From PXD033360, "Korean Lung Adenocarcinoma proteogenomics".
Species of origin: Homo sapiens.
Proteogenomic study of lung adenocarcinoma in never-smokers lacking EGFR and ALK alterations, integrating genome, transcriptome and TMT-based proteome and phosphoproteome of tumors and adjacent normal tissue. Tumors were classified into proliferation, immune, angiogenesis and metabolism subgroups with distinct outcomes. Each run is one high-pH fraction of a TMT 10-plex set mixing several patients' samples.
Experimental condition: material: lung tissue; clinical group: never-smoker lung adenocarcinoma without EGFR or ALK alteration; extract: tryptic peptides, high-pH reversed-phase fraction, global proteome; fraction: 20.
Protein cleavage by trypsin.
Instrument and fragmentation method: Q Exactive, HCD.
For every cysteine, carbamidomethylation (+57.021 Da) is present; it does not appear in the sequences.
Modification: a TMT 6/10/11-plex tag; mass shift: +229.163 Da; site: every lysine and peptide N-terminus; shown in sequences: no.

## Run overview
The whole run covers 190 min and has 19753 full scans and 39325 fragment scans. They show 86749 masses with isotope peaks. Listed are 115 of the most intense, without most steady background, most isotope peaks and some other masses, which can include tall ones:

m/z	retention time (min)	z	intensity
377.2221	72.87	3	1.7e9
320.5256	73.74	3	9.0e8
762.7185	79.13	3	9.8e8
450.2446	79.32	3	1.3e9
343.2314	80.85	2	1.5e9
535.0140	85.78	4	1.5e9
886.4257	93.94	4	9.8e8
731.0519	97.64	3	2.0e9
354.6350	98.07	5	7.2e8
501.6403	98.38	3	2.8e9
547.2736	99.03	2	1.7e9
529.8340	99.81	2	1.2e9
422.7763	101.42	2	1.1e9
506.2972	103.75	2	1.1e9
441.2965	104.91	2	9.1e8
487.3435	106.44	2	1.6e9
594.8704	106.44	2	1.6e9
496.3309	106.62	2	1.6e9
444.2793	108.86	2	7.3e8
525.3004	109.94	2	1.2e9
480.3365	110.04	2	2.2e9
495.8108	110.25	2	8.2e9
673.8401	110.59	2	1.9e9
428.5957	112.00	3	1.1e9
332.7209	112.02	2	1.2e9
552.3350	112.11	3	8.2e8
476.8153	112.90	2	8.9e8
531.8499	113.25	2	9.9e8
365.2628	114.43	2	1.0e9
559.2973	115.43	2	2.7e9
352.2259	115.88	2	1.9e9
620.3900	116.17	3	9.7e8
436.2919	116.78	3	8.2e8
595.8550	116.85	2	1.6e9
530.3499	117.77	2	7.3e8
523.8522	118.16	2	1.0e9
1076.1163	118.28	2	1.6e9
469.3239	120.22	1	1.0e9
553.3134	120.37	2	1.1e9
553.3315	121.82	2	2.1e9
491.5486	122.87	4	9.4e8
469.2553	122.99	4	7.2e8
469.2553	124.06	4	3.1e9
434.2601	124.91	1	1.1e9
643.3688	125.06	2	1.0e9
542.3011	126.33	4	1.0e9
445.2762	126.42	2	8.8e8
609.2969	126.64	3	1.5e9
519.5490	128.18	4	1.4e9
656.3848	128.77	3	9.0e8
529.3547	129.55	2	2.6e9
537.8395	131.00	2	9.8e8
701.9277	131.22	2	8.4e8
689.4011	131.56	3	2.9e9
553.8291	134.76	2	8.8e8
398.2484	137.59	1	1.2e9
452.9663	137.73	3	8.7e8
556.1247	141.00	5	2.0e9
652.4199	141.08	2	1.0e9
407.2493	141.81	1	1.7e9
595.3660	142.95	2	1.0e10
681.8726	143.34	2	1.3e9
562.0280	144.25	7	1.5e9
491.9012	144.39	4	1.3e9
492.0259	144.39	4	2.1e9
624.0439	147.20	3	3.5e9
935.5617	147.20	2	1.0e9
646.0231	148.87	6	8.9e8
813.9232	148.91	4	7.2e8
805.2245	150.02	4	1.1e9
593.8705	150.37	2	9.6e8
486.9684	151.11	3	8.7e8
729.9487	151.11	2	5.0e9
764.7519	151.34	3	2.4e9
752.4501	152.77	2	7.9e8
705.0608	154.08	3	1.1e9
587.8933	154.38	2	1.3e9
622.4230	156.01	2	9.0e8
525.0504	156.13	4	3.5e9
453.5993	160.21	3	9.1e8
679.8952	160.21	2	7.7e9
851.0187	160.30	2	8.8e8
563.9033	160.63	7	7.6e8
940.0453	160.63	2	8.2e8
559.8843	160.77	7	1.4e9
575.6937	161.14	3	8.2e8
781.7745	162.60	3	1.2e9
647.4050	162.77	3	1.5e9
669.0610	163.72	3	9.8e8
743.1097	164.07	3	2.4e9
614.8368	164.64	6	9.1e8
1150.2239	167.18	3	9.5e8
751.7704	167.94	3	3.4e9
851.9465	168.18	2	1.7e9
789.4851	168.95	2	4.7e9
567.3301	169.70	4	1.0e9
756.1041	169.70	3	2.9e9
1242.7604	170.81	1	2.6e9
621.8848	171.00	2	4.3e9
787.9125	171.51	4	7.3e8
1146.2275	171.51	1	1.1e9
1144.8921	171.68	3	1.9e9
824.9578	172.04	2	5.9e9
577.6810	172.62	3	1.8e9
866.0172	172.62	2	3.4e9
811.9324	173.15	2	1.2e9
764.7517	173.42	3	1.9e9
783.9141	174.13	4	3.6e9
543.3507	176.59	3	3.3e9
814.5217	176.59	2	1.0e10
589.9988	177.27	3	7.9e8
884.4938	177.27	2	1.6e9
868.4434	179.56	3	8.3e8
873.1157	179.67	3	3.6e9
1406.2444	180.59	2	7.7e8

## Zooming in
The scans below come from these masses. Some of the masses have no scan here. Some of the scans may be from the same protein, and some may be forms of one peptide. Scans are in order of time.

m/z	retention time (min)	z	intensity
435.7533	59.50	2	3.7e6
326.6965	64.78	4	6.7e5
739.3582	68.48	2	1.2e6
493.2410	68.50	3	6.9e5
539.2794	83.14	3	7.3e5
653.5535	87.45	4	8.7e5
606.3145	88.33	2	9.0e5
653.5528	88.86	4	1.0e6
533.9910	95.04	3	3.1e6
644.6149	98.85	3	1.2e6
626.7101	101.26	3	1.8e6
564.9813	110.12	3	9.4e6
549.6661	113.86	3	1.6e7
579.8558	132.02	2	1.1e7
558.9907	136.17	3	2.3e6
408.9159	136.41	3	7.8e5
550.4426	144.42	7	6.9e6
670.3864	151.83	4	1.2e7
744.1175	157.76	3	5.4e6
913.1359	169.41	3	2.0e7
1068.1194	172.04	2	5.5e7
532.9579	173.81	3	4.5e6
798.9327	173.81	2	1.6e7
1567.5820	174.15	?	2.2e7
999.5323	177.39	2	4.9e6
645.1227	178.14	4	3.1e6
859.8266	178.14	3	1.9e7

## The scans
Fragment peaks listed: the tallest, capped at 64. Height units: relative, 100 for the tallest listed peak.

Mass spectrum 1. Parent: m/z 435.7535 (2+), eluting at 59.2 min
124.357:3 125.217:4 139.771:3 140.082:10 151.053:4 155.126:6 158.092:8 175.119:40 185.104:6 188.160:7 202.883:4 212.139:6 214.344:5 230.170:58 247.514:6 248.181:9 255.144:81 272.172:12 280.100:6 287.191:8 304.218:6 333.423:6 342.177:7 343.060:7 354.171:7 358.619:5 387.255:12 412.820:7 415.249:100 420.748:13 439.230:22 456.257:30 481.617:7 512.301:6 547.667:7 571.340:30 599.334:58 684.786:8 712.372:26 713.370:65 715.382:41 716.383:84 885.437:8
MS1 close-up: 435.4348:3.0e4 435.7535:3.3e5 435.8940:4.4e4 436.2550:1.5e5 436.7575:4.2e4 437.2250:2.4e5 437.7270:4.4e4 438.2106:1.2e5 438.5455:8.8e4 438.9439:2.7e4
Peak assignments:
  158.09 y1-17
  175.12 y1
  230.17 whole tag
  255.14 y2-17
  272.17 y2
  287.19 b1
  342.18 y3-17
  387.26 a3
  415.25 b3
  439.23 y4-17
  456.26 y4
  512.30 b4
  571.34 a5
  599.33 b5
Potential peptides:
1. GAGPSPR, good

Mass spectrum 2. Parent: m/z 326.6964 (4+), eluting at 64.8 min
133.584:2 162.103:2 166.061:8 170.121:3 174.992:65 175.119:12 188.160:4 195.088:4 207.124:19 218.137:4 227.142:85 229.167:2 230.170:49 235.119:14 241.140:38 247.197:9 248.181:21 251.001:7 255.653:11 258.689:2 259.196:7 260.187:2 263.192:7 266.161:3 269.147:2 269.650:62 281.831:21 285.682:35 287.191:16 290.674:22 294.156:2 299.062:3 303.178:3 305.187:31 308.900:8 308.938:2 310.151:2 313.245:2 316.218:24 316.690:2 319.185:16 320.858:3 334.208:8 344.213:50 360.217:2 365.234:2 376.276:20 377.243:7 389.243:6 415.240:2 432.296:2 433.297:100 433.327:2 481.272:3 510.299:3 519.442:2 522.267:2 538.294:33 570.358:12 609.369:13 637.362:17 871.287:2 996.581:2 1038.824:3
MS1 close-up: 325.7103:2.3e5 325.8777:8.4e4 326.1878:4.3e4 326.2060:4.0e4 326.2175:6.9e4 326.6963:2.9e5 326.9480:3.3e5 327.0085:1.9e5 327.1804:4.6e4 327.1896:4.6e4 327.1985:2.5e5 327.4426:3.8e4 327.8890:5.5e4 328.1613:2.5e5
Peak assignments:
  195.09 int(GH)
  207.12 int(PH-28)
  230.17 whole tag
  235.12 int(PH)
  241.14 b3(2+)
  259.20 a1
  269.65 b4(2+)
  285.68 y3(2+)
  287.19 b1
  294.16 int(HGV)
  316.22 a2
  319.19 b5(2+)
  320.86 y7(3+)
  334.21 y4(2+)
  344.21 b2
  376.28 y1
  433.30 y2
  481.27 b3
  510.30 a4
  538.29 b4
  570.36 y3
  609.37 a5
  637.36 b5
Potential peptides:
1. GGHGVPHGK, firm

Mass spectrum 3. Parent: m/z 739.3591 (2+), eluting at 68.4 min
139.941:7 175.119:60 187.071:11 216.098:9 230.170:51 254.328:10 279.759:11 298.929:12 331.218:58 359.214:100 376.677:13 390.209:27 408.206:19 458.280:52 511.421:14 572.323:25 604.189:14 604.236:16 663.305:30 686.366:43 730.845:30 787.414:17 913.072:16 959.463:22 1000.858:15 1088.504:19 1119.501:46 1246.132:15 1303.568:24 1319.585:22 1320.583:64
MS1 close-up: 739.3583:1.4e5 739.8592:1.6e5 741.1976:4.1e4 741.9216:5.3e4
Peak assignments:
  175.12 y1
  187.07 int(GE)
  216.10 int(SQ)
  230.17 whole tag
  331.22 a1
  359.21 b1
  390.21 y3
  458.28 b2
  572.32 b3
  663.31 y6
  686.37 b4
  730.85 precursor-17(2+)
  959.46 b7
  1088.50 b8
  1119.50 y10
Potential peptides:
1. EVNNESGESQR, firm

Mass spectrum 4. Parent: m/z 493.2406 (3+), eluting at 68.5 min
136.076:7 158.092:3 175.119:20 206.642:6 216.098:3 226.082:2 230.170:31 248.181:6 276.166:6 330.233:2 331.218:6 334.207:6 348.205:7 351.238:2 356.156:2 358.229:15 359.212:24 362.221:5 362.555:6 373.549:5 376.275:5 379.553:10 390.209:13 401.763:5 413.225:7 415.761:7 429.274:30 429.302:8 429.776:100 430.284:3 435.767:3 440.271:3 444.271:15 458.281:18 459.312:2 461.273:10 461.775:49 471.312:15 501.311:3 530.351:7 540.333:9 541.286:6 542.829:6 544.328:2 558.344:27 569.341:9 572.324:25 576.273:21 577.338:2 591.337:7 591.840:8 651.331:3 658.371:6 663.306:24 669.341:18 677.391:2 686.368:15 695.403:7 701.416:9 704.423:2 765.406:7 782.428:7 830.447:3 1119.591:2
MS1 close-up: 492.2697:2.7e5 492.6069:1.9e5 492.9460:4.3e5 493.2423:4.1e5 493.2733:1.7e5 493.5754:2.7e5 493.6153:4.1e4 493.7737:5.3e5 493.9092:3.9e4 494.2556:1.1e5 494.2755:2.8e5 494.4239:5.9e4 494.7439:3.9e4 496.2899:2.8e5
The same neutral mass as scan 3, at another charge and at about the same time. Shared peaks include scan 3's b1, b2, b3, b4, y1, y3 and y6.
Peak assignments:
  158.09 y1-17
  175.12 y1
  230.17 whole tag
  331.22 a1
  359.21 b1
  390.21 y3
  430.28 a2
  440.27 b2-18
  458.28 b2
  544.33 a3
  572.32 b3
  576.27 y5
  658.37 a4
  663.31 y6
  669.34 b4-17
  686.37 b4
Potential peptides:
1. EVNNESGESQR, firm

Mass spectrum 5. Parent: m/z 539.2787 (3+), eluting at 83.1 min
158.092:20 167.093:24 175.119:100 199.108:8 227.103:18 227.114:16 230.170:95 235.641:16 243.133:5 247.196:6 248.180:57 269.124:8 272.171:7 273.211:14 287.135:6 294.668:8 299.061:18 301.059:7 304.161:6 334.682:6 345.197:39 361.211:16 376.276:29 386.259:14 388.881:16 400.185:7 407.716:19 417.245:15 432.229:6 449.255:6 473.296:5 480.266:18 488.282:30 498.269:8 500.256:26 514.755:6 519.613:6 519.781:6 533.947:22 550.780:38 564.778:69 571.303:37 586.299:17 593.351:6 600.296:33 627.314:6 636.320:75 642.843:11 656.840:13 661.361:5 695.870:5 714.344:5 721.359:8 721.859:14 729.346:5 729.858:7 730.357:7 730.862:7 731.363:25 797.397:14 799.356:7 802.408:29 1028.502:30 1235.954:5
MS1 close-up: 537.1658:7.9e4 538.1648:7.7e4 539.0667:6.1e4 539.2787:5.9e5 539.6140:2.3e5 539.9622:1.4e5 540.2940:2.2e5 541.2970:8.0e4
Peak assignments:
  158.09 y1-17
  175.12 y1
  199.11 int(PE-28)
  227.10 int(PE)
  230.17 whole tag
  235.64 y4-18(2+)
  243.13 int(LE)
  287.14 y2-17
  294.67 b3(2+)
  304.16 y2
  334.68 b4-17(2+)
  345.20 b1
  407.72 b5(2+)
  417.25 y3
  432.23 b2
  488.28 y4
  500.26 b7(2+)
  514.76 y9(2+)
  564.78 b8(2+)
  571.30 b3-17
  600.30 b9(2+)
  627.31 y11-18(2+)
  636.32 y11(2+)
  656.84 b10(2+)
  714.34 y6-17
  721.36 b11(2+)
  731.36 y6
  797.40 b5-17
  802.41 y7
  1028.50 y9
Potential peptides:
1. N[Deamidated]SRPEANEALER, firm

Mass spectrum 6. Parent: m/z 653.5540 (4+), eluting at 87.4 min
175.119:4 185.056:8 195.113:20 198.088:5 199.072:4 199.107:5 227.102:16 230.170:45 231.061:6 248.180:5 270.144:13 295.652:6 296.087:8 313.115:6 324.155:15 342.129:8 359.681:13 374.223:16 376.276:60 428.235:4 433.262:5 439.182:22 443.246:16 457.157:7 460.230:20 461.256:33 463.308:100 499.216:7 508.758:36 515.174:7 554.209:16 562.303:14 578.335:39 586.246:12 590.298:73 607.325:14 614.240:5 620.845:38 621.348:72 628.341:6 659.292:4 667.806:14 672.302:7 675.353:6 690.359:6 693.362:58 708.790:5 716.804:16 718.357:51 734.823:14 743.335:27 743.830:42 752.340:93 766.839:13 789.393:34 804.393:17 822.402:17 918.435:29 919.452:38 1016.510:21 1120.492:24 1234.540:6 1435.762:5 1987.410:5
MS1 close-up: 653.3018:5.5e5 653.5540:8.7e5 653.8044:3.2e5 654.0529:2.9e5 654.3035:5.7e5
Peak assignments:
  195.11 int(PP)
  199.11 int(PE-28)
  227.10 int(PE)
  230.17 whole tag
  231.06 int(DD)
  324.16 int(PPE)
  342.13 int(PED)
  374.22 b2
  376.28 y1
  433.26 a3
  439.18 int(PPED)
  443.25 b3-18
  457.16 int(PEDD)
  460.23 y6(2+)
  461.26 b3
  463.31 y2
  508.76 y7(2+)
  554.21 int(PPEDD)
  562.30 a4
  578.34 y3
  590.30 b4
  675.35 y4-18
  690.36 a5
  693.36 y4
  718.36 b5
  789.39 b6
  804.39 y5-18
  822.40 y5
  918.44 b7
  919.45 y6
  1016.51 y7
  1120.49 b9
  1234.54 b10
Potential peptides:
1. GSSEQAESDNM[Oxidation]DVPPEDDSK, good

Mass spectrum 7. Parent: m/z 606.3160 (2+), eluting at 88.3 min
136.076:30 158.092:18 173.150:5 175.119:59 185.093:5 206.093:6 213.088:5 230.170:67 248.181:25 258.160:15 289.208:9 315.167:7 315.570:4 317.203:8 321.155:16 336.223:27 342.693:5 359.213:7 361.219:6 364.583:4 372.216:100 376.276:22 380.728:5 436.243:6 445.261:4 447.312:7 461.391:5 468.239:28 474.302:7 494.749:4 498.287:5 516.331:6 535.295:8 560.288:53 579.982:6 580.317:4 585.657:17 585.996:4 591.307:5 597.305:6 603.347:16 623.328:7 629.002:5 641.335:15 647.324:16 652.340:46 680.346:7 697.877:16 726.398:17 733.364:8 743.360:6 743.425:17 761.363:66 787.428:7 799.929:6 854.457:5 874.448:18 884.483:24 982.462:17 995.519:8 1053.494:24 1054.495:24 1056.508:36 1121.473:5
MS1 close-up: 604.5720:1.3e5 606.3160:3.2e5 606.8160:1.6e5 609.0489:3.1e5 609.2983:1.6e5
Peak assignments:
  136.08 Y immonium
  158.09 y1-17
  175.12 y1
  230.17 whole tag
  289.21 a1
  315.17 int(SNI)
  317.20 b1
  321.16 y2-17
  445.26 b3
  560.29 b4
  597.31 precursor-18(2+)
  647.32 b5
  652.34 y5
  733.36 a6
  761.36 b6
  874.45 b7
Potential peptides:
1. SAGDSNIYR, firm

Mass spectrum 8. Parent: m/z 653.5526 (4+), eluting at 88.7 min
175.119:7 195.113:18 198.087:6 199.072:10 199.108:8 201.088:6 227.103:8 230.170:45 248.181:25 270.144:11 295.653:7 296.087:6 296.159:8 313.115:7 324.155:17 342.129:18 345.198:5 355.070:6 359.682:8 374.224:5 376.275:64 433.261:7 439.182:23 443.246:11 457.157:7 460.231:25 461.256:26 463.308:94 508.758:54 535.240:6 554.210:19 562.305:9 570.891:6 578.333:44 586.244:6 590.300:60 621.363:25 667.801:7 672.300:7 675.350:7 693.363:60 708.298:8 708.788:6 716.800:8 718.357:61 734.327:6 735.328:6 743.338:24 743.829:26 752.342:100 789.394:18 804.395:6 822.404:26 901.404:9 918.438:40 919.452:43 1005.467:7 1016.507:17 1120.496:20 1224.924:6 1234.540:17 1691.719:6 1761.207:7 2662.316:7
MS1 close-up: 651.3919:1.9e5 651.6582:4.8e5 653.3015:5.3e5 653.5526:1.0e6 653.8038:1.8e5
The same precursor as scan 6. The peaks in common include that scan's y2, y3, y4, y5, y6, y6(2+), y7 and y7(2+).
Peak assignments:
  195.11 int(PP)
  199.11 int(PE-28)
  201.09 int(AE)
  227.10 int(PE)
  230.17 whole tag
  324.16 int(PPE)
  342.13 int(PED)
  374.22 b2
  376.28 y1
  433.26 a3
  439.18 int(PPED)
  443.25 b3-18
  457.16 int(PEDD)
  460.23 y6(2+)
  461.26 b3
  463.31 y2
  508.76 y7(2+)
  554.21 int(PPEDD)
  562.31 a4
  578.33 y3
  590.30 b4
  675.35 y4-18
  693.36 y4
  718.36 b5
  789.39 b6
  804.40 y5-18
  822.40 y5
  901.40 b7-17
  918.44 b7
  919.45 y6
  1005.47 b8
  1016.51 y7
  1120.50 b9
  1234.54 b10
Potential peptides:
1. GSSEQAESDNM[Oxidation]DVPPEDDSK, good

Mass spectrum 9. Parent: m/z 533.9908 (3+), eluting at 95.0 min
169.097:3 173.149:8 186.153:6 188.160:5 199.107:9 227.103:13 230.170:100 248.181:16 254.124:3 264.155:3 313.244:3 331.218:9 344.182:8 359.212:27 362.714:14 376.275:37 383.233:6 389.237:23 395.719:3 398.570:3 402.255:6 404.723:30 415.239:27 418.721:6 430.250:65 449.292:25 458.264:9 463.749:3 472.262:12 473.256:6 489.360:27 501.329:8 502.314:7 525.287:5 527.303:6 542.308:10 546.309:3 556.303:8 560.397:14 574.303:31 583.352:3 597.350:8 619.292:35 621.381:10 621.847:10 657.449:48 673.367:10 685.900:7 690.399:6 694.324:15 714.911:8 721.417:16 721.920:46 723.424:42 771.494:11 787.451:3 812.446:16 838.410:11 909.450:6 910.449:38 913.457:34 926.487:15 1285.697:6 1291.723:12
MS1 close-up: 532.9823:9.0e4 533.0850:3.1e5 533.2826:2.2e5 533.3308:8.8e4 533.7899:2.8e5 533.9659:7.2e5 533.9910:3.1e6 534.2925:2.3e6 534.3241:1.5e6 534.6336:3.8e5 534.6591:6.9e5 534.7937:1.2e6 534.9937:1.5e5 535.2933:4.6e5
Peak assignments:
  230.17 whole tag
  331.22 a1
  359.21 b1
  376.28 y1
  415.24 b5(2+)
  463.75 b6-17(2+)
  472.26 b6(2+)
  473.26 b2
  489.36 y2
  546.31 a3
  556.30 b8(2+)
  560.40 y3
  574.30 b3
  621.38 y9(2+)
  657.45 y4
  673.37 b4
  771.49 y5
  812.45 b5-17
  926.49 b6-17
Potential peptides:
1. ENTVRNPALK, firm

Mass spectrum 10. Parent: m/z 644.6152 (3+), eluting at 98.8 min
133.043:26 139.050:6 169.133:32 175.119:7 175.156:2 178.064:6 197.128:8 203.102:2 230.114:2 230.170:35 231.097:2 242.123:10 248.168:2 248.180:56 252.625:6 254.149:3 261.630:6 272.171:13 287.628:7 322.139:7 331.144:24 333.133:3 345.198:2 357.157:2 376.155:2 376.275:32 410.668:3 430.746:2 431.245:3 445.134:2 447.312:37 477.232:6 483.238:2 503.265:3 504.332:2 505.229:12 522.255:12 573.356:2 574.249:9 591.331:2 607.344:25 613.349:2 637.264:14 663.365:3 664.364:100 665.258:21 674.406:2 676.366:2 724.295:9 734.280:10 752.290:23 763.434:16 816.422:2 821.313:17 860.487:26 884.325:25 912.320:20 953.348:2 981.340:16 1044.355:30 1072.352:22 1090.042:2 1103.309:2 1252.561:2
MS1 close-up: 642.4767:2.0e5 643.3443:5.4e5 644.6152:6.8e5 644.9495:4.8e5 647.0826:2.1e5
Peak assignments:
  133.04 C(cam) immonium
  169.13 int(PV-28)
  197.13 int(PV)
  230.17 whole tag
  254.15 int(PVG)
  345.20 b1
  357.16 int(CPV)
  376.28 y1
  430.75 y6(2+)
  447.31 y2
  477.23 a2
  505.23 b2
  607.34 y3
  637.26 a3
  664.36 y4
  665.26 b3
  724.30 a4
  734.28 b4-18
  752.29 b4
  763.43 y5
  860.49 y6
  884.33 a5
  912.32 b5
  1044.36 a6
  1072.35 b6
Potential peptides:
1. S[Formyl]CCSCCPVGCAK, good

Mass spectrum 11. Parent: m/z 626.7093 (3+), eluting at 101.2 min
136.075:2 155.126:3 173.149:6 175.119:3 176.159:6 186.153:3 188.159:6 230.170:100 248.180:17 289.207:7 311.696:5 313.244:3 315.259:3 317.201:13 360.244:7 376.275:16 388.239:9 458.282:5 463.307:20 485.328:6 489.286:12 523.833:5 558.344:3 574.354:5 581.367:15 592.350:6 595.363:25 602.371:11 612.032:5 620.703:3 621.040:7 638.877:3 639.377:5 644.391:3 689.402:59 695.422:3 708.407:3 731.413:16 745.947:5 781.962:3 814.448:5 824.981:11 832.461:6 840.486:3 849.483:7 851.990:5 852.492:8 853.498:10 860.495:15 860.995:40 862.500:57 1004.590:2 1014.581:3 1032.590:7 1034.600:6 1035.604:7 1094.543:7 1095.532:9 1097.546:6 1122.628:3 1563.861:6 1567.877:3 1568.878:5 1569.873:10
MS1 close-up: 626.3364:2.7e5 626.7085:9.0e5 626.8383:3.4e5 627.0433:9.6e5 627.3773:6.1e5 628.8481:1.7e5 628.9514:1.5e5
Peak assignments:
  230.17 whole tag
  289.21 a1
  317.20 b1
  360.24 a2
  376.28 y1
  388.24 b2
  463.31 y2
  489.29 b3
  523.83 y5(2+)
  574.35 y6(2+)
  592.35 y3
  595.36 b7(2+)
  602.37 b4
  620.70 precursor-18(3+)
  621.04 precursor-17(3+)
  638.88 y7(2+)
  689.40 y4
  695.42 y8(2+)
  708.41 b9(2+)
  731.41 b5
  745.95 y9(2+)
  814.45 b6-18
  832.46 b6
Potential peptides:
1. SATLETKPESK, firm

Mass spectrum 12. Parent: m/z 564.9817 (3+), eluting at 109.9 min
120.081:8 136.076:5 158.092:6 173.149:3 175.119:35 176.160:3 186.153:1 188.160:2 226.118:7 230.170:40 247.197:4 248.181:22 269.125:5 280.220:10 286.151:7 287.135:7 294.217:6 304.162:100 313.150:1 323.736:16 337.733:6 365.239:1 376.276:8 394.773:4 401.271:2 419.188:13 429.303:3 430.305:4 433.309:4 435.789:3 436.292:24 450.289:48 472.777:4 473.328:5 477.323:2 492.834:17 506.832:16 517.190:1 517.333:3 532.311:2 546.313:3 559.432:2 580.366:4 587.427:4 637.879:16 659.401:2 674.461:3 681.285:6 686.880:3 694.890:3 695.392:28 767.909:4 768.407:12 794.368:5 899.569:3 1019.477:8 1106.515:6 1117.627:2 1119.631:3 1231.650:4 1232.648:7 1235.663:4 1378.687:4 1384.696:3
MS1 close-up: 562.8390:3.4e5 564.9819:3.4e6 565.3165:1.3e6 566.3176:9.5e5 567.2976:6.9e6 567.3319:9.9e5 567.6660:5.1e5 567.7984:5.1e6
Peak assignments:
  120.08 F immonium
  158.09 y1-17
  175.12 y1
  226.12 int(PQ)
  230.17 whole tag
  286.15 y2-18
  287.14 y2-17
  294.22 b1(2+)
  304.16 y2
  313.15 int(SPQ)
  337.73 b2(2+)
  419.19 y3
  450.29 b4(2+)
  506.83 b5(2+)
  517.19 y4-17
  559.43 a1
  580.37 b6(2+)
  587.43 b1
  637.88 b7(2+)
  674.46 b2
  681.29 y5
  686.88 b8-17(2+)
  695.39 b8(2+)
  794.37 y6
  899.57 b4
  1019.48 y8
  1106.52 y9
Potential peptides:
1. KSPQIFDDER, firm

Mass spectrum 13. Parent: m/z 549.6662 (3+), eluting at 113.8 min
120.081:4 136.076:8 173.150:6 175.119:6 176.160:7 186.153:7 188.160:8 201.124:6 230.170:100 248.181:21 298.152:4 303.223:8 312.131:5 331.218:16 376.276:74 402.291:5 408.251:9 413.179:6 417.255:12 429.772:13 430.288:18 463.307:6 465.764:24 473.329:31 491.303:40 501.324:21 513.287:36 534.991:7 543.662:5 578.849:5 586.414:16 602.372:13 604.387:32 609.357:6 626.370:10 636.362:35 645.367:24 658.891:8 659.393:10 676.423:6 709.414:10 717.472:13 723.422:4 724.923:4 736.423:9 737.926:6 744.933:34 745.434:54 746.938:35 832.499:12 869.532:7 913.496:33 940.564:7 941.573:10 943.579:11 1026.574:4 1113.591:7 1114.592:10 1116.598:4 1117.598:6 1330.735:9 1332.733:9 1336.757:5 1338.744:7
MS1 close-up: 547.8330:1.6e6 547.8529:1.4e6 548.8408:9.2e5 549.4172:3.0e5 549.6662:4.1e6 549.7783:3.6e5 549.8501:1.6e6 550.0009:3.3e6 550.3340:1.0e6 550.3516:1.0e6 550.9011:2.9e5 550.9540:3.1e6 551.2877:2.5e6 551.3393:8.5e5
Peak assignments:
  230.17 whole tag
  303.22 a1
  331.22 b1
  376.28 y1
  402.29 a2
  408.25 b6(2+)
  430.29 b2
  465.76 b7(2+)
  473.33 a3
  491.30 y2
  501.32 b3
  543.66 precursor-18(3+)
  578.85 b9(2+)
  602.37 b4
  604.39 y3
  609.36 y9(2+)
  636.36 b10(2+)
  658.89 y10(2+)
  659.39 b5
  717.47 y4
  832.50 y5
  913.50 b7-17
  1026.57 b8-17
Potential peptides:
1. TVATGRDIIDK, firm

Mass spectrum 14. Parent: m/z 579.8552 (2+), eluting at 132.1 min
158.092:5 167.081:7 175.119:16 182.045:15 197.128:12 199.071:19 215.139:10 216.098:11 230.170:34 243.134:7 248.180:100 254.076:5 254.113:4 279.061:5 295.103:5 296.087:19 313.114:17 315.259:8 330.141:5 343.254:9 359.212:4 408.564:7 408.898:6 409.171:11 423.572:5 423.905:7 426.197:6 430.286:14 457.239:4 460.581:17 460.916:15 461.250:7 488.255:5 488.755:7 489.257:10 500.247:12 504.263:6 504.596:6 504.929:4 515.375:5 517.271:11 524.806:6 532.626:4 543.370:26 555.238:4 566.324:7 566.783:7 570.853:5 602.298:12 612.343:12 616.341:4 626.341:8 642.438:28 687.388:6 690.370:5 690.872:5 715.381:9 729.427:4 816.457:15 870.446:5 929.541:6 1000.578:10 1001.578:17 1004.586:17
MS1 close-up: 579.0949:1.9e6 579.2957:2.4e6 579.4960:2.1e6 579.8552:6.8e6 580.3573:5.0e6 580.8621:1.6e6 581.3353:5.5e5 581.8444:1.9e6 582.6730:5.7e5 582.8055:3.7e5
Peak assignments:
  158.09 y1-17
  175.12 y1
  230.17 whole tag
  315.26 a1
  343.25 b1
  430.29 b2
  500.25 y5-17
  515.38 a3
  517.27 y5
  543.37 b3
  570.85 precursor-18(2+)
  616.34 y6
  642.44 b4
  729.43 y7
  816.46 y8
Potential peptides:
1. LSLVPSSAR, firm

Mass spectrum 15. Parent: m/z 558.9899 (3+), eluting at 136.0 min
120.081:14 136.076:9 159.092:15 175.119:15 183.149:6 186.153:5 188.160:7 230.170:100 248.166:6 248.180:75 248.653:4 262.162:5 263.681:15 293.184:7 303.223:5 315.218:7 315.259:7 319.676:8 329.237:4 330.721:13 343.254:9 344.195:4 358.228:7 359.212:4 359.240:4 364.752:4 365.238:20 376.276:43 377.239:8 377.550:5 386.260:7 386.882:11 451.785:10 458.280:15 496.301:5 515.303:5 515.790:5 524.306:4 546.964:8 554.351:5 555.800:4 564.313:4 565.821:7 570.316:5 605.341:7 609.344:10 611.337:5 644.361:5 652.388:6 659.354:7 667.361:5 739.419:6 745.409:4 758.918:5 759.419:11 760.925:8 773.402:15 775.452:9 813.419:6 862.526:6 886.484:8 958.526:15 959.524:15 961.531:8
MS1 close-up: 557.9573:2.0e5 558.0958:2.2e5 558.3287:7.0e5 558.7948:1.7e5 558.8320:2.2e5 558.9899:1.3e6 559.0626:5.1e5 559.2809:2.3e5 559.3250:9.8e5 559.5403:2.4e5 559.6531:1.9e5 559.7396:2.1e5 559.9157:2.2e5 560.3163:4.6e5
Peak assignments:
  159.09 W immonium
  230.17 whole tag
  315.26 a1
  330.72 y3(2+)
  343.25 b1
  376.28 y1
  451.79 y5(2+)
  458.28 b2
  609.34 y7(2+)
  644.36 b3
  745.41 a4
  773.40 b4
  886.48 b5
Potential peptides:
1. LDWELEQRK, firm

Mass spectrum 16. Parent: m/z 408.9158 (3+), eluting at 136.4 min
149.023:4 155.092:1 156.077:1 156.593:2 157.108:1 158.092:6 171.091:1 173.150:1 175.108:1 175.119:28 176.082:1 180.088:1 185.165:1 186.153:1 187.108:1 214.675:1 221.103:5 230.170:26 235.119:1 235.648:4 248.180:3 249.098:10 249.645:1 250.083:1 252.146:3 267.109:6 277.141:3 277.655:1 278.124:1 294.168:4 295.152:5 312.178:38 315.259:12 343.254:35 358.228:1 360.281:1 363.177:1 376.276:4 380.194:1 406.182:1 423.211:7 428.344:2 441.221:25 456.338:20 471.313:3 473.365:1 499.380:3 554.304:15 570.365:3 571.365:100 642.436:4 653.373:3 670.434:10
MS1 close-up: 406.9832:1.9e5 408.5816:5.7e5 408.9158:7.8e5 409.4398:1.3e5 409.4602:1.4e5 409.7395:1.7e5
Peak assignments:
  156.59 y2(2+)
  157.11 y1-18
  158.09 y1-17
  175.12 y1
  230.17 whole tag
  249.10 int(EH-18)
  267.11 int(EH)
  277.66 y4(2+)
  294.17 y2-18
  295.15 y2-17
  312.18 y2
  315.26 a1
  343.25 b1
  380.19 int(IEH)
  423.21 y3-18
  428.34 a2
  441.22 y3
  456.34 b2
  554.30 y4
  571.37 b3
  642.44 a4
  653.37 y5
  670.43 b4
Potential peptides:
1. LIDVIEHR via the M+1 peak, firm

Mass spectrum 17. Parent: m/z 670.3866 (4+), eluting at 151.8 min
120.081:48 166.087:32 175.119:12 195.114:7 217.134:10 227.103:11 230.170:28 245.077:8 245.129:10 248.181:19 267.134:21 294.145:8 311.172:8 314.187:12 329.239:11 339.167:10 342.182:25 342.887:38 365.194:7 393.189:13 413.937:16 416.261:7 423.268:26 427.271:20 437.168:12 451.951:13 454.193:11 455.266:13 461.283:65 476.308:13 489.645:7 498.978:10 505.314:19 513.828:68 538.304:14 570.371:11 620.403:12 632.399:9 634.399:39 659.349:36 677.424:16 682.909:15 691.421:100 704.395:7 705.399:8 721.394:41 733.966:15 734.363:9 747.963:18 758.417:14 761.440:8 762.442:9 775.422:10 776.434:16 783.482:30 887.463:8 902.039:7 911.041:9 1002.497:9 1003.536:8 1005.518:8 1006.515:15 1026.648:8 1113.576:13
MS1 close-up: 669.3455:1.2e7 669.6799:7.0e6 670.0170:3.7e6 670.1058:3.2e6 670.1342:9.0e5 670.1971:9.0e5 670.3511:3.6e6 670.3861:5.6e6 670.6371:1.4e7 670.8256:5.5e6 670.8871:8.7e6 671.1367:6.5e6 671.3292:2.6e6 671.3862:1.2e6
Peak assignments:
  120.08 F immonium
  166.09 y1
  195.11 int(PP)
  217.13 int(PF-28)
  230.17 whole tag
  245.13 int(PF)
  267.13 y2
  342.18 int(PPF)
  342.89 b5(3+)
  393.19 int(PGTH)
  423.27 b7(3+)
  455.27 int(PPFI)
  461.28 b8(3+)
  498.98 b9(3+)
  505.31 b5-17(2+)
  513.83 b5(2+)
  570.37 b6(2+)
  634.40 b7(2+)
  682.91 b8-17(2+)
  691.42 b8(2+)
  721.39 y6
  747.96 b9(2+)
  783.48 b10(2+)
  902.04 b13-18(2+)
  911.04 b13(2+)
  1026.65 b5
  1113.58 y10
Potential peptides:
1. RKPADLQNLAPGTHPPFITF, firm

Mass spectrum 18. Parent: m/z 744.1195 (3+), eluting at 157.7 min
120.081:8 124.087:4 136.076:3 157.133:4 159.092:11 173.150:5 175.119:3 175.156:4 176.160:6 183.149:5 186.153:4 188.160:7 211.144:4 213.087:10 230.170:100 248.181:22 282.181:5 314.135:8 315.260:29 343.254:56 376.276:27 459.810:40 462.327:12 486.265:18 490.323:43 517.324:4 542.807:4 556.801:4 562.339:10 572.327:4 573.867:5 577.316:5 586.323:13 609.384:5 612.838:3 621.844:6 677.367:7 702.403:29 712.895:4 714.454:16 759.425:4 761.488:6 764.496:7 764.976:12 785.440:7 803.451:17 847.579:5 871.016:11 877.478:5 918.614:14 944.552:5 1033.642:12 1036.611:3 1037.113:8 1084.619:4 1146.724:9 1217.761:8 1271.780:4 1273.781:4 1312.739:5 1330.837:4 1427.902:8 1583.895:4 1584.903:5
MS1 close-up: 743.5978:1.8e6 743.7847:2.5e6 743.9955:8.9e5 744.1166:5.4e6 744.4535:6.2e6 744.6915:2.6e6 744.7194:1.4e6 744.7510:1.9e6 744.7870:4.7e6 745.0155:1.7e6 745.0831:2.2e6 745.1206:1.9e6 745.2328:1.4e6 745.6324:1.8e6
Peak assignments:
  120.08 F immonium
  183.15 int(PL-28)
  211.14 int(PL)
  213.09 int(PD)
  230.17 whole tag
  282.18 int(PLA)
  314.14 int(PDT)
  315.26 a1
  343.25 b1
  376.28 y1
  459.81 y4(2+)
  462.33 a2
  490.32 b2
  517.32 y5(2+)
  573.87 y6(2+)
  609.38 y7(2+)
  702.40 b4
  714.45 y9(2+)
  764.98 y10(2+)
  785.44 b5-18
  803.45 b5
  847.58 y3
  871.02 y12(2+)
  918.61 y4
  944.55 y13(2+)
  1033.64 y5
  1084.62 b8
  1146.72 y6
  1217.76 y7
  1312.74 b10
  1330.84 y8
  1427.90 y9
Potential peptides:
1. LFPDTPLALDANKK, firm

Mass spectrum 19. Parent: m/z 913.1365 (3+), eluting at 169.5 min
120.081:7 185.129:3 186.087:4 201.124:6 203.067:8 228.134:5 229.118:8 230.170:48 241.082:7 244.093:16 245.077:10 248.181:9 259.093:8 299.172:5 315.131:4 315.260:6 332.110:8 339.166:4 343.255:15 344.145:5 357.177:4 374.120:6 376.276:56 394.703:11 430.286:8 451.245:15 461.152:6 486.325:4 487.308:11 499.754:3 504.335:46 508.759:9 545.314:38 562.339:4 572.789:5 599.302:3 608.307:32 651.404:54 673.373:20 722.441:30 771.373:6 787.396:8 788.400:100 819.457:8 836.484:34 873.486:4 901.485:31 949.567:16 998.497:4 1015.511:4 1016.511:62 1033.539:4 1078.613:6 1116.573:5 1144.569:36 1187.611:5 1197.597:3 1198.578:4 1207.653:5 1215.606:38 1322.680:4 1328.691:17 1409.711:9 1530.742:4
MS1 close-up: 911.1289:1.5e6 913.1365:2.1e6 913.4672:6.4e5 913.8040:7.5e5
Peak assignments:
  120.08 F immonium
  185.13 int(AL)
  186.09 int(NA)
  201.12 int(LS)
  203.07 int(SD)
  228.13 int(LN)
  229.12 int(DL)
  230.17 whole tag
  241.08 int(EE-18)
  244.09 int(DQ)
  245.08 int(DE)
  259.09 int(EE)
  299.17 int(LNA)
  315.13 int(DQA)
  315.26 a1
  332.11 int(SDE)
  343.26 b1
  344.15 int(DLD)
  357.18 int(QDL)
  374.12 int(DEE)
  376.28 y1
  430.29 b2
  461.15 int(SDEE)
  486.33 y2-18
  487.31 y2-17
  504.34 y2
  545.31 b3
  651.40 y3
  673.37 b4
  722.44 y4
  771.37 b5-17
  788.40 b5
  819.46 y5-17
  836.48 y5
  873.49 a6
  901.49 b6
  949.57 y6
  998.50 b7-18
  1016.51 b7
  1078.61 y7
  1116.57 a8
  1144.57 b8
  1187.61 a9
  1197.60 b9-18
  1198.58 b9-17
  1207.65 y8
  1215.61 b9
  1322.68 y9
  1328.69 b10
  1409.71 y10
  1530.74 b12
Potential peptides:
1. LSDQDLDQALSDEELNAFQK, firm

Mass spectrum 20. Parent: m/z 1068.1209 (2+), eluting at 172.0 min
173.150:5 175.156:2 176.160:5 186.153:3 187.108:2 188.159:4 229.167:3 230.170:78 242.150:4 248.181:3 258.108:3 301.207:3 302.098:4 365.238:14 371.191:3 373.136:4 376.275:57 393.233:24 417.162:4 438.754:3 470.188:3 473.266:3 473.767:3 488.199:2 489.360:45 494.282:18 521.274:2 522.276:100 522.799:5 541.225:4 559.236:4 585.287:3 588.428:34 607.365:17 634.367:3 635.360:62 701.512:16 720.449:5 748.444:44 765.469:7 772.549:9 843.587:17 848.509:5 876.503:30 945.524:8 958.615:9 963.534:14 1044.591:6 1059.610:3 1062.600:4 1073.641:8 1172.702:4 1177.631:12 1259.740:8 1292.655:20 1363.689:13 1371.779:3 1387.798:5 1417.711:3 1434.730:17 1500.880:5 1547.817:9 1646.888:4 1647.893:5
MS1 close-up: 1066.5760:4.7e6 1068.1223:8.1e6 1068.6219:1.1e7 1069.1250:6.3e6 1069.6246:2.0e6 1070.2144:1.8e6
Peak assignments:
  187.11 int(SV)
  230.17 whole tag
  242.15 int(LQ)
  258.11 int(DAA)
  302.10 int(DDA)
  365.24 a1
  371.19 int(DAAI)
  373.14 int(DDAA)
  376.28 y1
  393.23 b1
  417.16 int(SVDD)
  489.36 y2
  494.28 a2
  522.28 b2
  588.43 y3
  607.37 a3
  635.36 b3
  701.51 y4
  720.45 a4
  748.44 b4
  772.55 y5
  843.59 y6
  848.51 a5
  876.50 b5
  945.52 b6-18
  958.62 y7
  963.53 b6
  1044.59 b7-18
  1059.61 precursor-17(2+)
  1062.60 b7
  1073.64 y8
  1172.70 y9
  1177.63 b8
  1259.74 y10
  1292.66 b9
  1363.69 b10
  1387.80 y11
  1417.71 b11-17
  1434.73 b11
  1500.88 y12
  1547.82 b12
  1646.89 b13
  1647.89 b13 isotope
Potential peptides:
1. YEILQSVDDAAIVIK, firm

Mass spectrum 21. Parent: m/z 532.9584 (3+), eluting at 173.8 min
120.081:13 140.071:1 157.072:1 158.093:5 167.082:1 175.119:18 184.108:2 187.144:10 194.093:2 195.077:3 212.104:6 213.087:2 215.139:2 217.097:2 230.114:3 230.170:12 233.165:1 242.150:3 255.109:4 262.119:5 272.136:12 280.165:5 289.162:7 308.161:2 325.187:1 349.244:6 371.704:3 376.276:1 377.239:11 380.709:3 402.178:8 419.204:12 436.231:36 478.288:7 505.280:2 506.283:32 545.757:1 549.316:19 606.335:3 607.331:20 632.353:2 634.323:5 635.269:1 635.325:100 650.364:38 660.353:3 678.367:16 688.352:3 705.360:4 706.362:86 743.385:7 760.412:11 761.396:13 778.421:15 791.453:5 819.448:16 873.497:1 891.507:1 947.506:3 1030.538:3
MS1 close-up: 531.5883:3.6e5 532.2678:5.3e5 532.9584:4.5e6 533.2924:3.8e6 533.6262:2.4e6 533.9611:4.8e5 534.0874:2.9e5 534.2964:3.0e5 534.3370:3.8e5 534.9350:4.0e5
Peak assignments:
  120.08 F immonium
  158.09 y1-17
  175.12 y1
  187.14 int(TI-28)
  212.10 int(QT-18)
  215.14 int(TI)
  230.11 int(QT)
  230.17 whole tag
  242.15 int(LQ)
  262.12 int(FN)
  272.14 y2-17
  289.16 y2
  349.24 a1
  377.24 b1
  380.71 y6-18(2+)
  419.20 y3-17
  436.23 y3
  478.29 a2
  506.28 b2
  549.32 y4
  607.33 a3
  632.35 y5-18
  635.33 b3
  650.36 y5
  678.37 a4
  688.35 b4-18
  706.36 b4
  760.41 y6-18
  761.40 y6-17
  778.42 y6
  791.45 a5
  819.45 b5
  873.50 y7-18
  891.51 y7
  947.51 b6
  1030.54 b7-18
Potential peptides:
1. FEEALQTIFNR, firm

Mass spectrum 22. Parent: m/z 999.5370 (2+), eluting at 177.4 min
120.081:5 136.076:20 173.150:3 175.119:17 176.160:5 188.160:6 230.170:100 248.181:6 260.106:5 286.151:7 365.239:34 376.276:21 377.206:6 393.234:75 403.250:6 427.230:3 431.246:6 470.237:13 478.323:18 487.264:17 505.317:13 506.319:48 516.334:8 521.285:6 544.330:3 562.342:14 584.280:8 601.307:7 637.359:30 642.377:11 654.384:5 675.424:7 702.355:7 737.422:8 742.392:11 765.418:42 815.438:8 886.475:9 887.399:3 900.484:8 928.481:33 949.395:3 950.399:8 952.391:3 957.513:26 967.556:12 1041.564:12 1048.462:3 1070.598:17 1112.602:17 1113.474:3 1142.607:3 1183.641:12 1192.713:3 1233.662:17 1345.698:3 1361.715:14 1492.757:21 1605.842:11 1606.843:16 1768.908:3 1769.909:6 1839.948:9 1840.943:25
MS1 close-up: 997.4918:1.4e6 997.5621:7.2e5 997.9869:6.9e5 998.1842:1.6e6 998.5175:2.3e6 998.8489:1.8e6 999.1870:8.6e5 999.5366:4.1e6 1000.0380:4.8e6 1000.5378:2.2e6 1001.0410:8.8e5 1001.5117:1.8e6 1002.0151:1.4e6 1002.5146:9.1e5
Peak assignments:
  136.08 Y immonium
  175.12 y1
  230.17 whole tag
  260.11 int(MQ)
  286.15 y2-17
  365.24 a1
  393.23 b1
  470.24 y4-17
  478.32 a2
  487.26 y4
  506.32 b2
  584.28 y5-17
  601.31 y5
  637.36 b3
  702.36 y6
  737.42 a4
  765.42 b4
  815.44 y7
  886.48 y8
  900.48 a5
  928.48 b5
  957.51 y9
  1041.56 b6
  1070.60 y10
  1112.60 b7
  1183.64 b8
  1233.66 y11
  1361.72 y12
  1492.76 y13
  1605.84 y14
  1606.84 y14 isotope
Potential peptides:
1. YIMQYIAAITNPSQR, firm

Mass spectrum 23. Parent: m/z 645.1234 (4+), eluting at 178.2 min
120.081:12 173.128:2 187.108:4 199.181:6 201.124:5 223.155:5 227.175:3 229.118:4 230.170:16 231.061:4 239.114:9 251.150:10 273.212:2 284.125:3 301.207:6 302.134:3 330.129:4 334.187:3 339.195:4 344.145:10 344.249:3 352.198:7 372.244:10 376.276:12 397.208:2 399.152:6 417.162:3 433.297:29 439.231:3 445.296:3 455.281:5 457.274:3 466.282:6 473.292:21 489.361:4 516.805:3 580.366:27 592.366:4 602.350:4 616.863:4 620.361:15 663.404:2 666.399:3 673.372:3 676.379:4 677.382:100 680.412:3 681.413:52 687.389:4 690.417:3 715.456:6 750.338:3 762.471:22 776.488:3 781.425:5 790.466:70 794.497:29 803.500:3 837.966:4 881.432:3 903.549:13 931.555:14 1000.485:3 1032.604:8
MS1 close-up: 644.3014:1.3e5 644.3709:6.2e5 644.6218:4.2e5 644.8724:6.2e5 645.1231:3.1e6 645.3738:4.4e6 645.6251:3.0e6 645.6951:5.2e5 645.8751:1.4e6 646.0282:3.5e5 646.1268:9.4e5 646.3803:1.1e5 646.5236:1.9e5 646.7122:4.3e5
Peak assignments:
  120.08 F immonium
  173.13 int(SL-28)
  187.11 int(VS)
  199.18 int(LI-28)
  201.12 int(SL)
  223.16 int(HL-28)
  227.18 int(LI)
  229.12 int(LD)
  230.17 whole tag
  231.06 int(DD)
  239.11 int(TH)
  251.15 int(HL)
  273.21 a1
  284.13 int(DVS-18)
  301.21 b1
  302.13 int(DVS)
  330.13 int(DDV)
  334.19 int(LTH-18)
  344.15 int(LDD)
  344.25 a2
  352.20 int(LTH)
  372.24 b2
  376.28 y1
  417.16 int(DDVS)
  433.30 y2
  439.23 int(SLTH)
  445.30 a3
  455.28 b3-18
  457.27 y6-18(2+)
  466.28 y6(2+)
  473.29 b3
  516.81 y7(2+)
  580.37 y3
  592.37 a4
  602.35 b4-18
  616.86 y9(2+)
  620.36 b4
  663.40 y4-18
  666.40 y10(2+)
  677.38 b5
  681.41 y4
  762.47 a6
  776.49 y5-18
  781.43 y12(2+)
  790.47 b6
  794.50 y5
  837.97 y13(2+)
  903.55 b7
  931.56 y6
  1032.60 y7
Potential peptides:
1. AATFGLILDDVSLTHLTFGK, firm

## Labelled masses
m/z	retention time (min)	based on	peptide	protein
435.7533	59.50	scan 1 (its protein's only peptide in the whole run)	GAGPSPR	AKAP10 (rests on one peptide)
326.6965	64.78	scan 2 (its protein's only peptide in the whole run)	GGHGVPHGK	CEP170 (rests on one peptide)
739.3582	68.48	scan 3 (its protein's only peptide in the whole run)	EVNNESGESQR	AVEN (rests on one peptide)
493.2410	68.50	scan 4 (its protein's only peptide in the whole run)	EVNNESGESQR	AVEN (rests on one peptide)
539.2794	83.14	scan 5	N[Deamidated]SRPEANEALER	CLIC4
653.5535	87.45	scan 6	GSSEQAESDNM[Oxidation]DVPPEDDSK	ILF3
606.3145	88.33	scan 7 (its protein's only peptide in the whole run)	SAGDSNIYR	ABLIM3 (rests on one peptide)
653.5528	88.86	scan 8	GSSEQAESDNM[Oxidation]DVPPEDDSK	ILF3
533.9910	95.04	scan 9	ENTVRNPALK	FLAD1
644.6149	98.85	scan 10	S[Formyl]CCSCCPVGCAK	MT2A (or a close relative)
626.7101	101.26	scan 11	SATLETKPESK	IFNGR1
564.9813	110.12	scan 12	KSPQIFDDER	MYO1D
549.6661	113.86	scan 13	TVATGRDIIDK	MYO1D
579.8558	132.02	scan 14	LSLVPSSAR	FLAD1
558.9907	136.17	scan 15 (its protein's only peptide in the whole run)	LDWELEQRK	THOC5 (rests on one peptide)
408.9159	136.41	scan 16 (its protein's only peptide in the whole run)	LIDVIEHR via the M+1 peak	GASK1B (rests on one peptide)
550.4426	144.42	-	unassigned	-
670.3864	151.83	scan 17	RKPADLQNLAPGTHPPFITF	CLIC4
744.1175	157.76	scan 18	LFPDTPLALDANKK	ILF3
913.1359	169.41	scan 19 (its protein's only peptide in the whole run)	LSDQDLDQALSDEELNAFQK	RHOT2 (rests on one peptide)
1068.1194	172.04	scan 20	YEILQSVDDAAIVIK	ILF3
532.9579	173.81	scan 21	FEEALQTIFNR	MYO1D
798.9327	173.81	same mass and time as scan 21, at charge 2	FEEALQTIFNR	MYO1D
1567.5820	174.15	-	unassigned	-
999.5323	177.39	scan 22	YIMQYIAAITNPSQR	MYO1D
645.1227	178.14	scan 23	AATFGLILDDVSLTHLTFGK	PHB1
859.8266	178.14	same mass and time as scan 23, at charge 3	AATFGLILDDVSLTHLTFGK	PHB1

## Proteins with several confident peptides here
- Scans 5 and 17: 2 peptides of Chloride intracellular channel protein 4 (CLIC4, Q9Y696). These scans cover residues 61-80 and 131-142 of its 253 residues.
- Scans 6, 8, 18 and 20: 3 peptides of Interleukin enhancer-binding factor 3 (ILF3, Q12906). These scans cover residues 55-74, 144-158 and 588-601 of its 894 residues.
- Scans 9 and 14: 2 peptides of FAD synthase (FLAD1, Q8NFF5). These scans cover residues 220-228 and 551-560 of its 587 residues.
- Scans 12, 13, 21 and 22: 4 peptides of Unconventional myosin-Id (MYO1D, O94832). These scans cover residues 114-128, 319-329, 596-605 and 772-782 of its 1006 residues.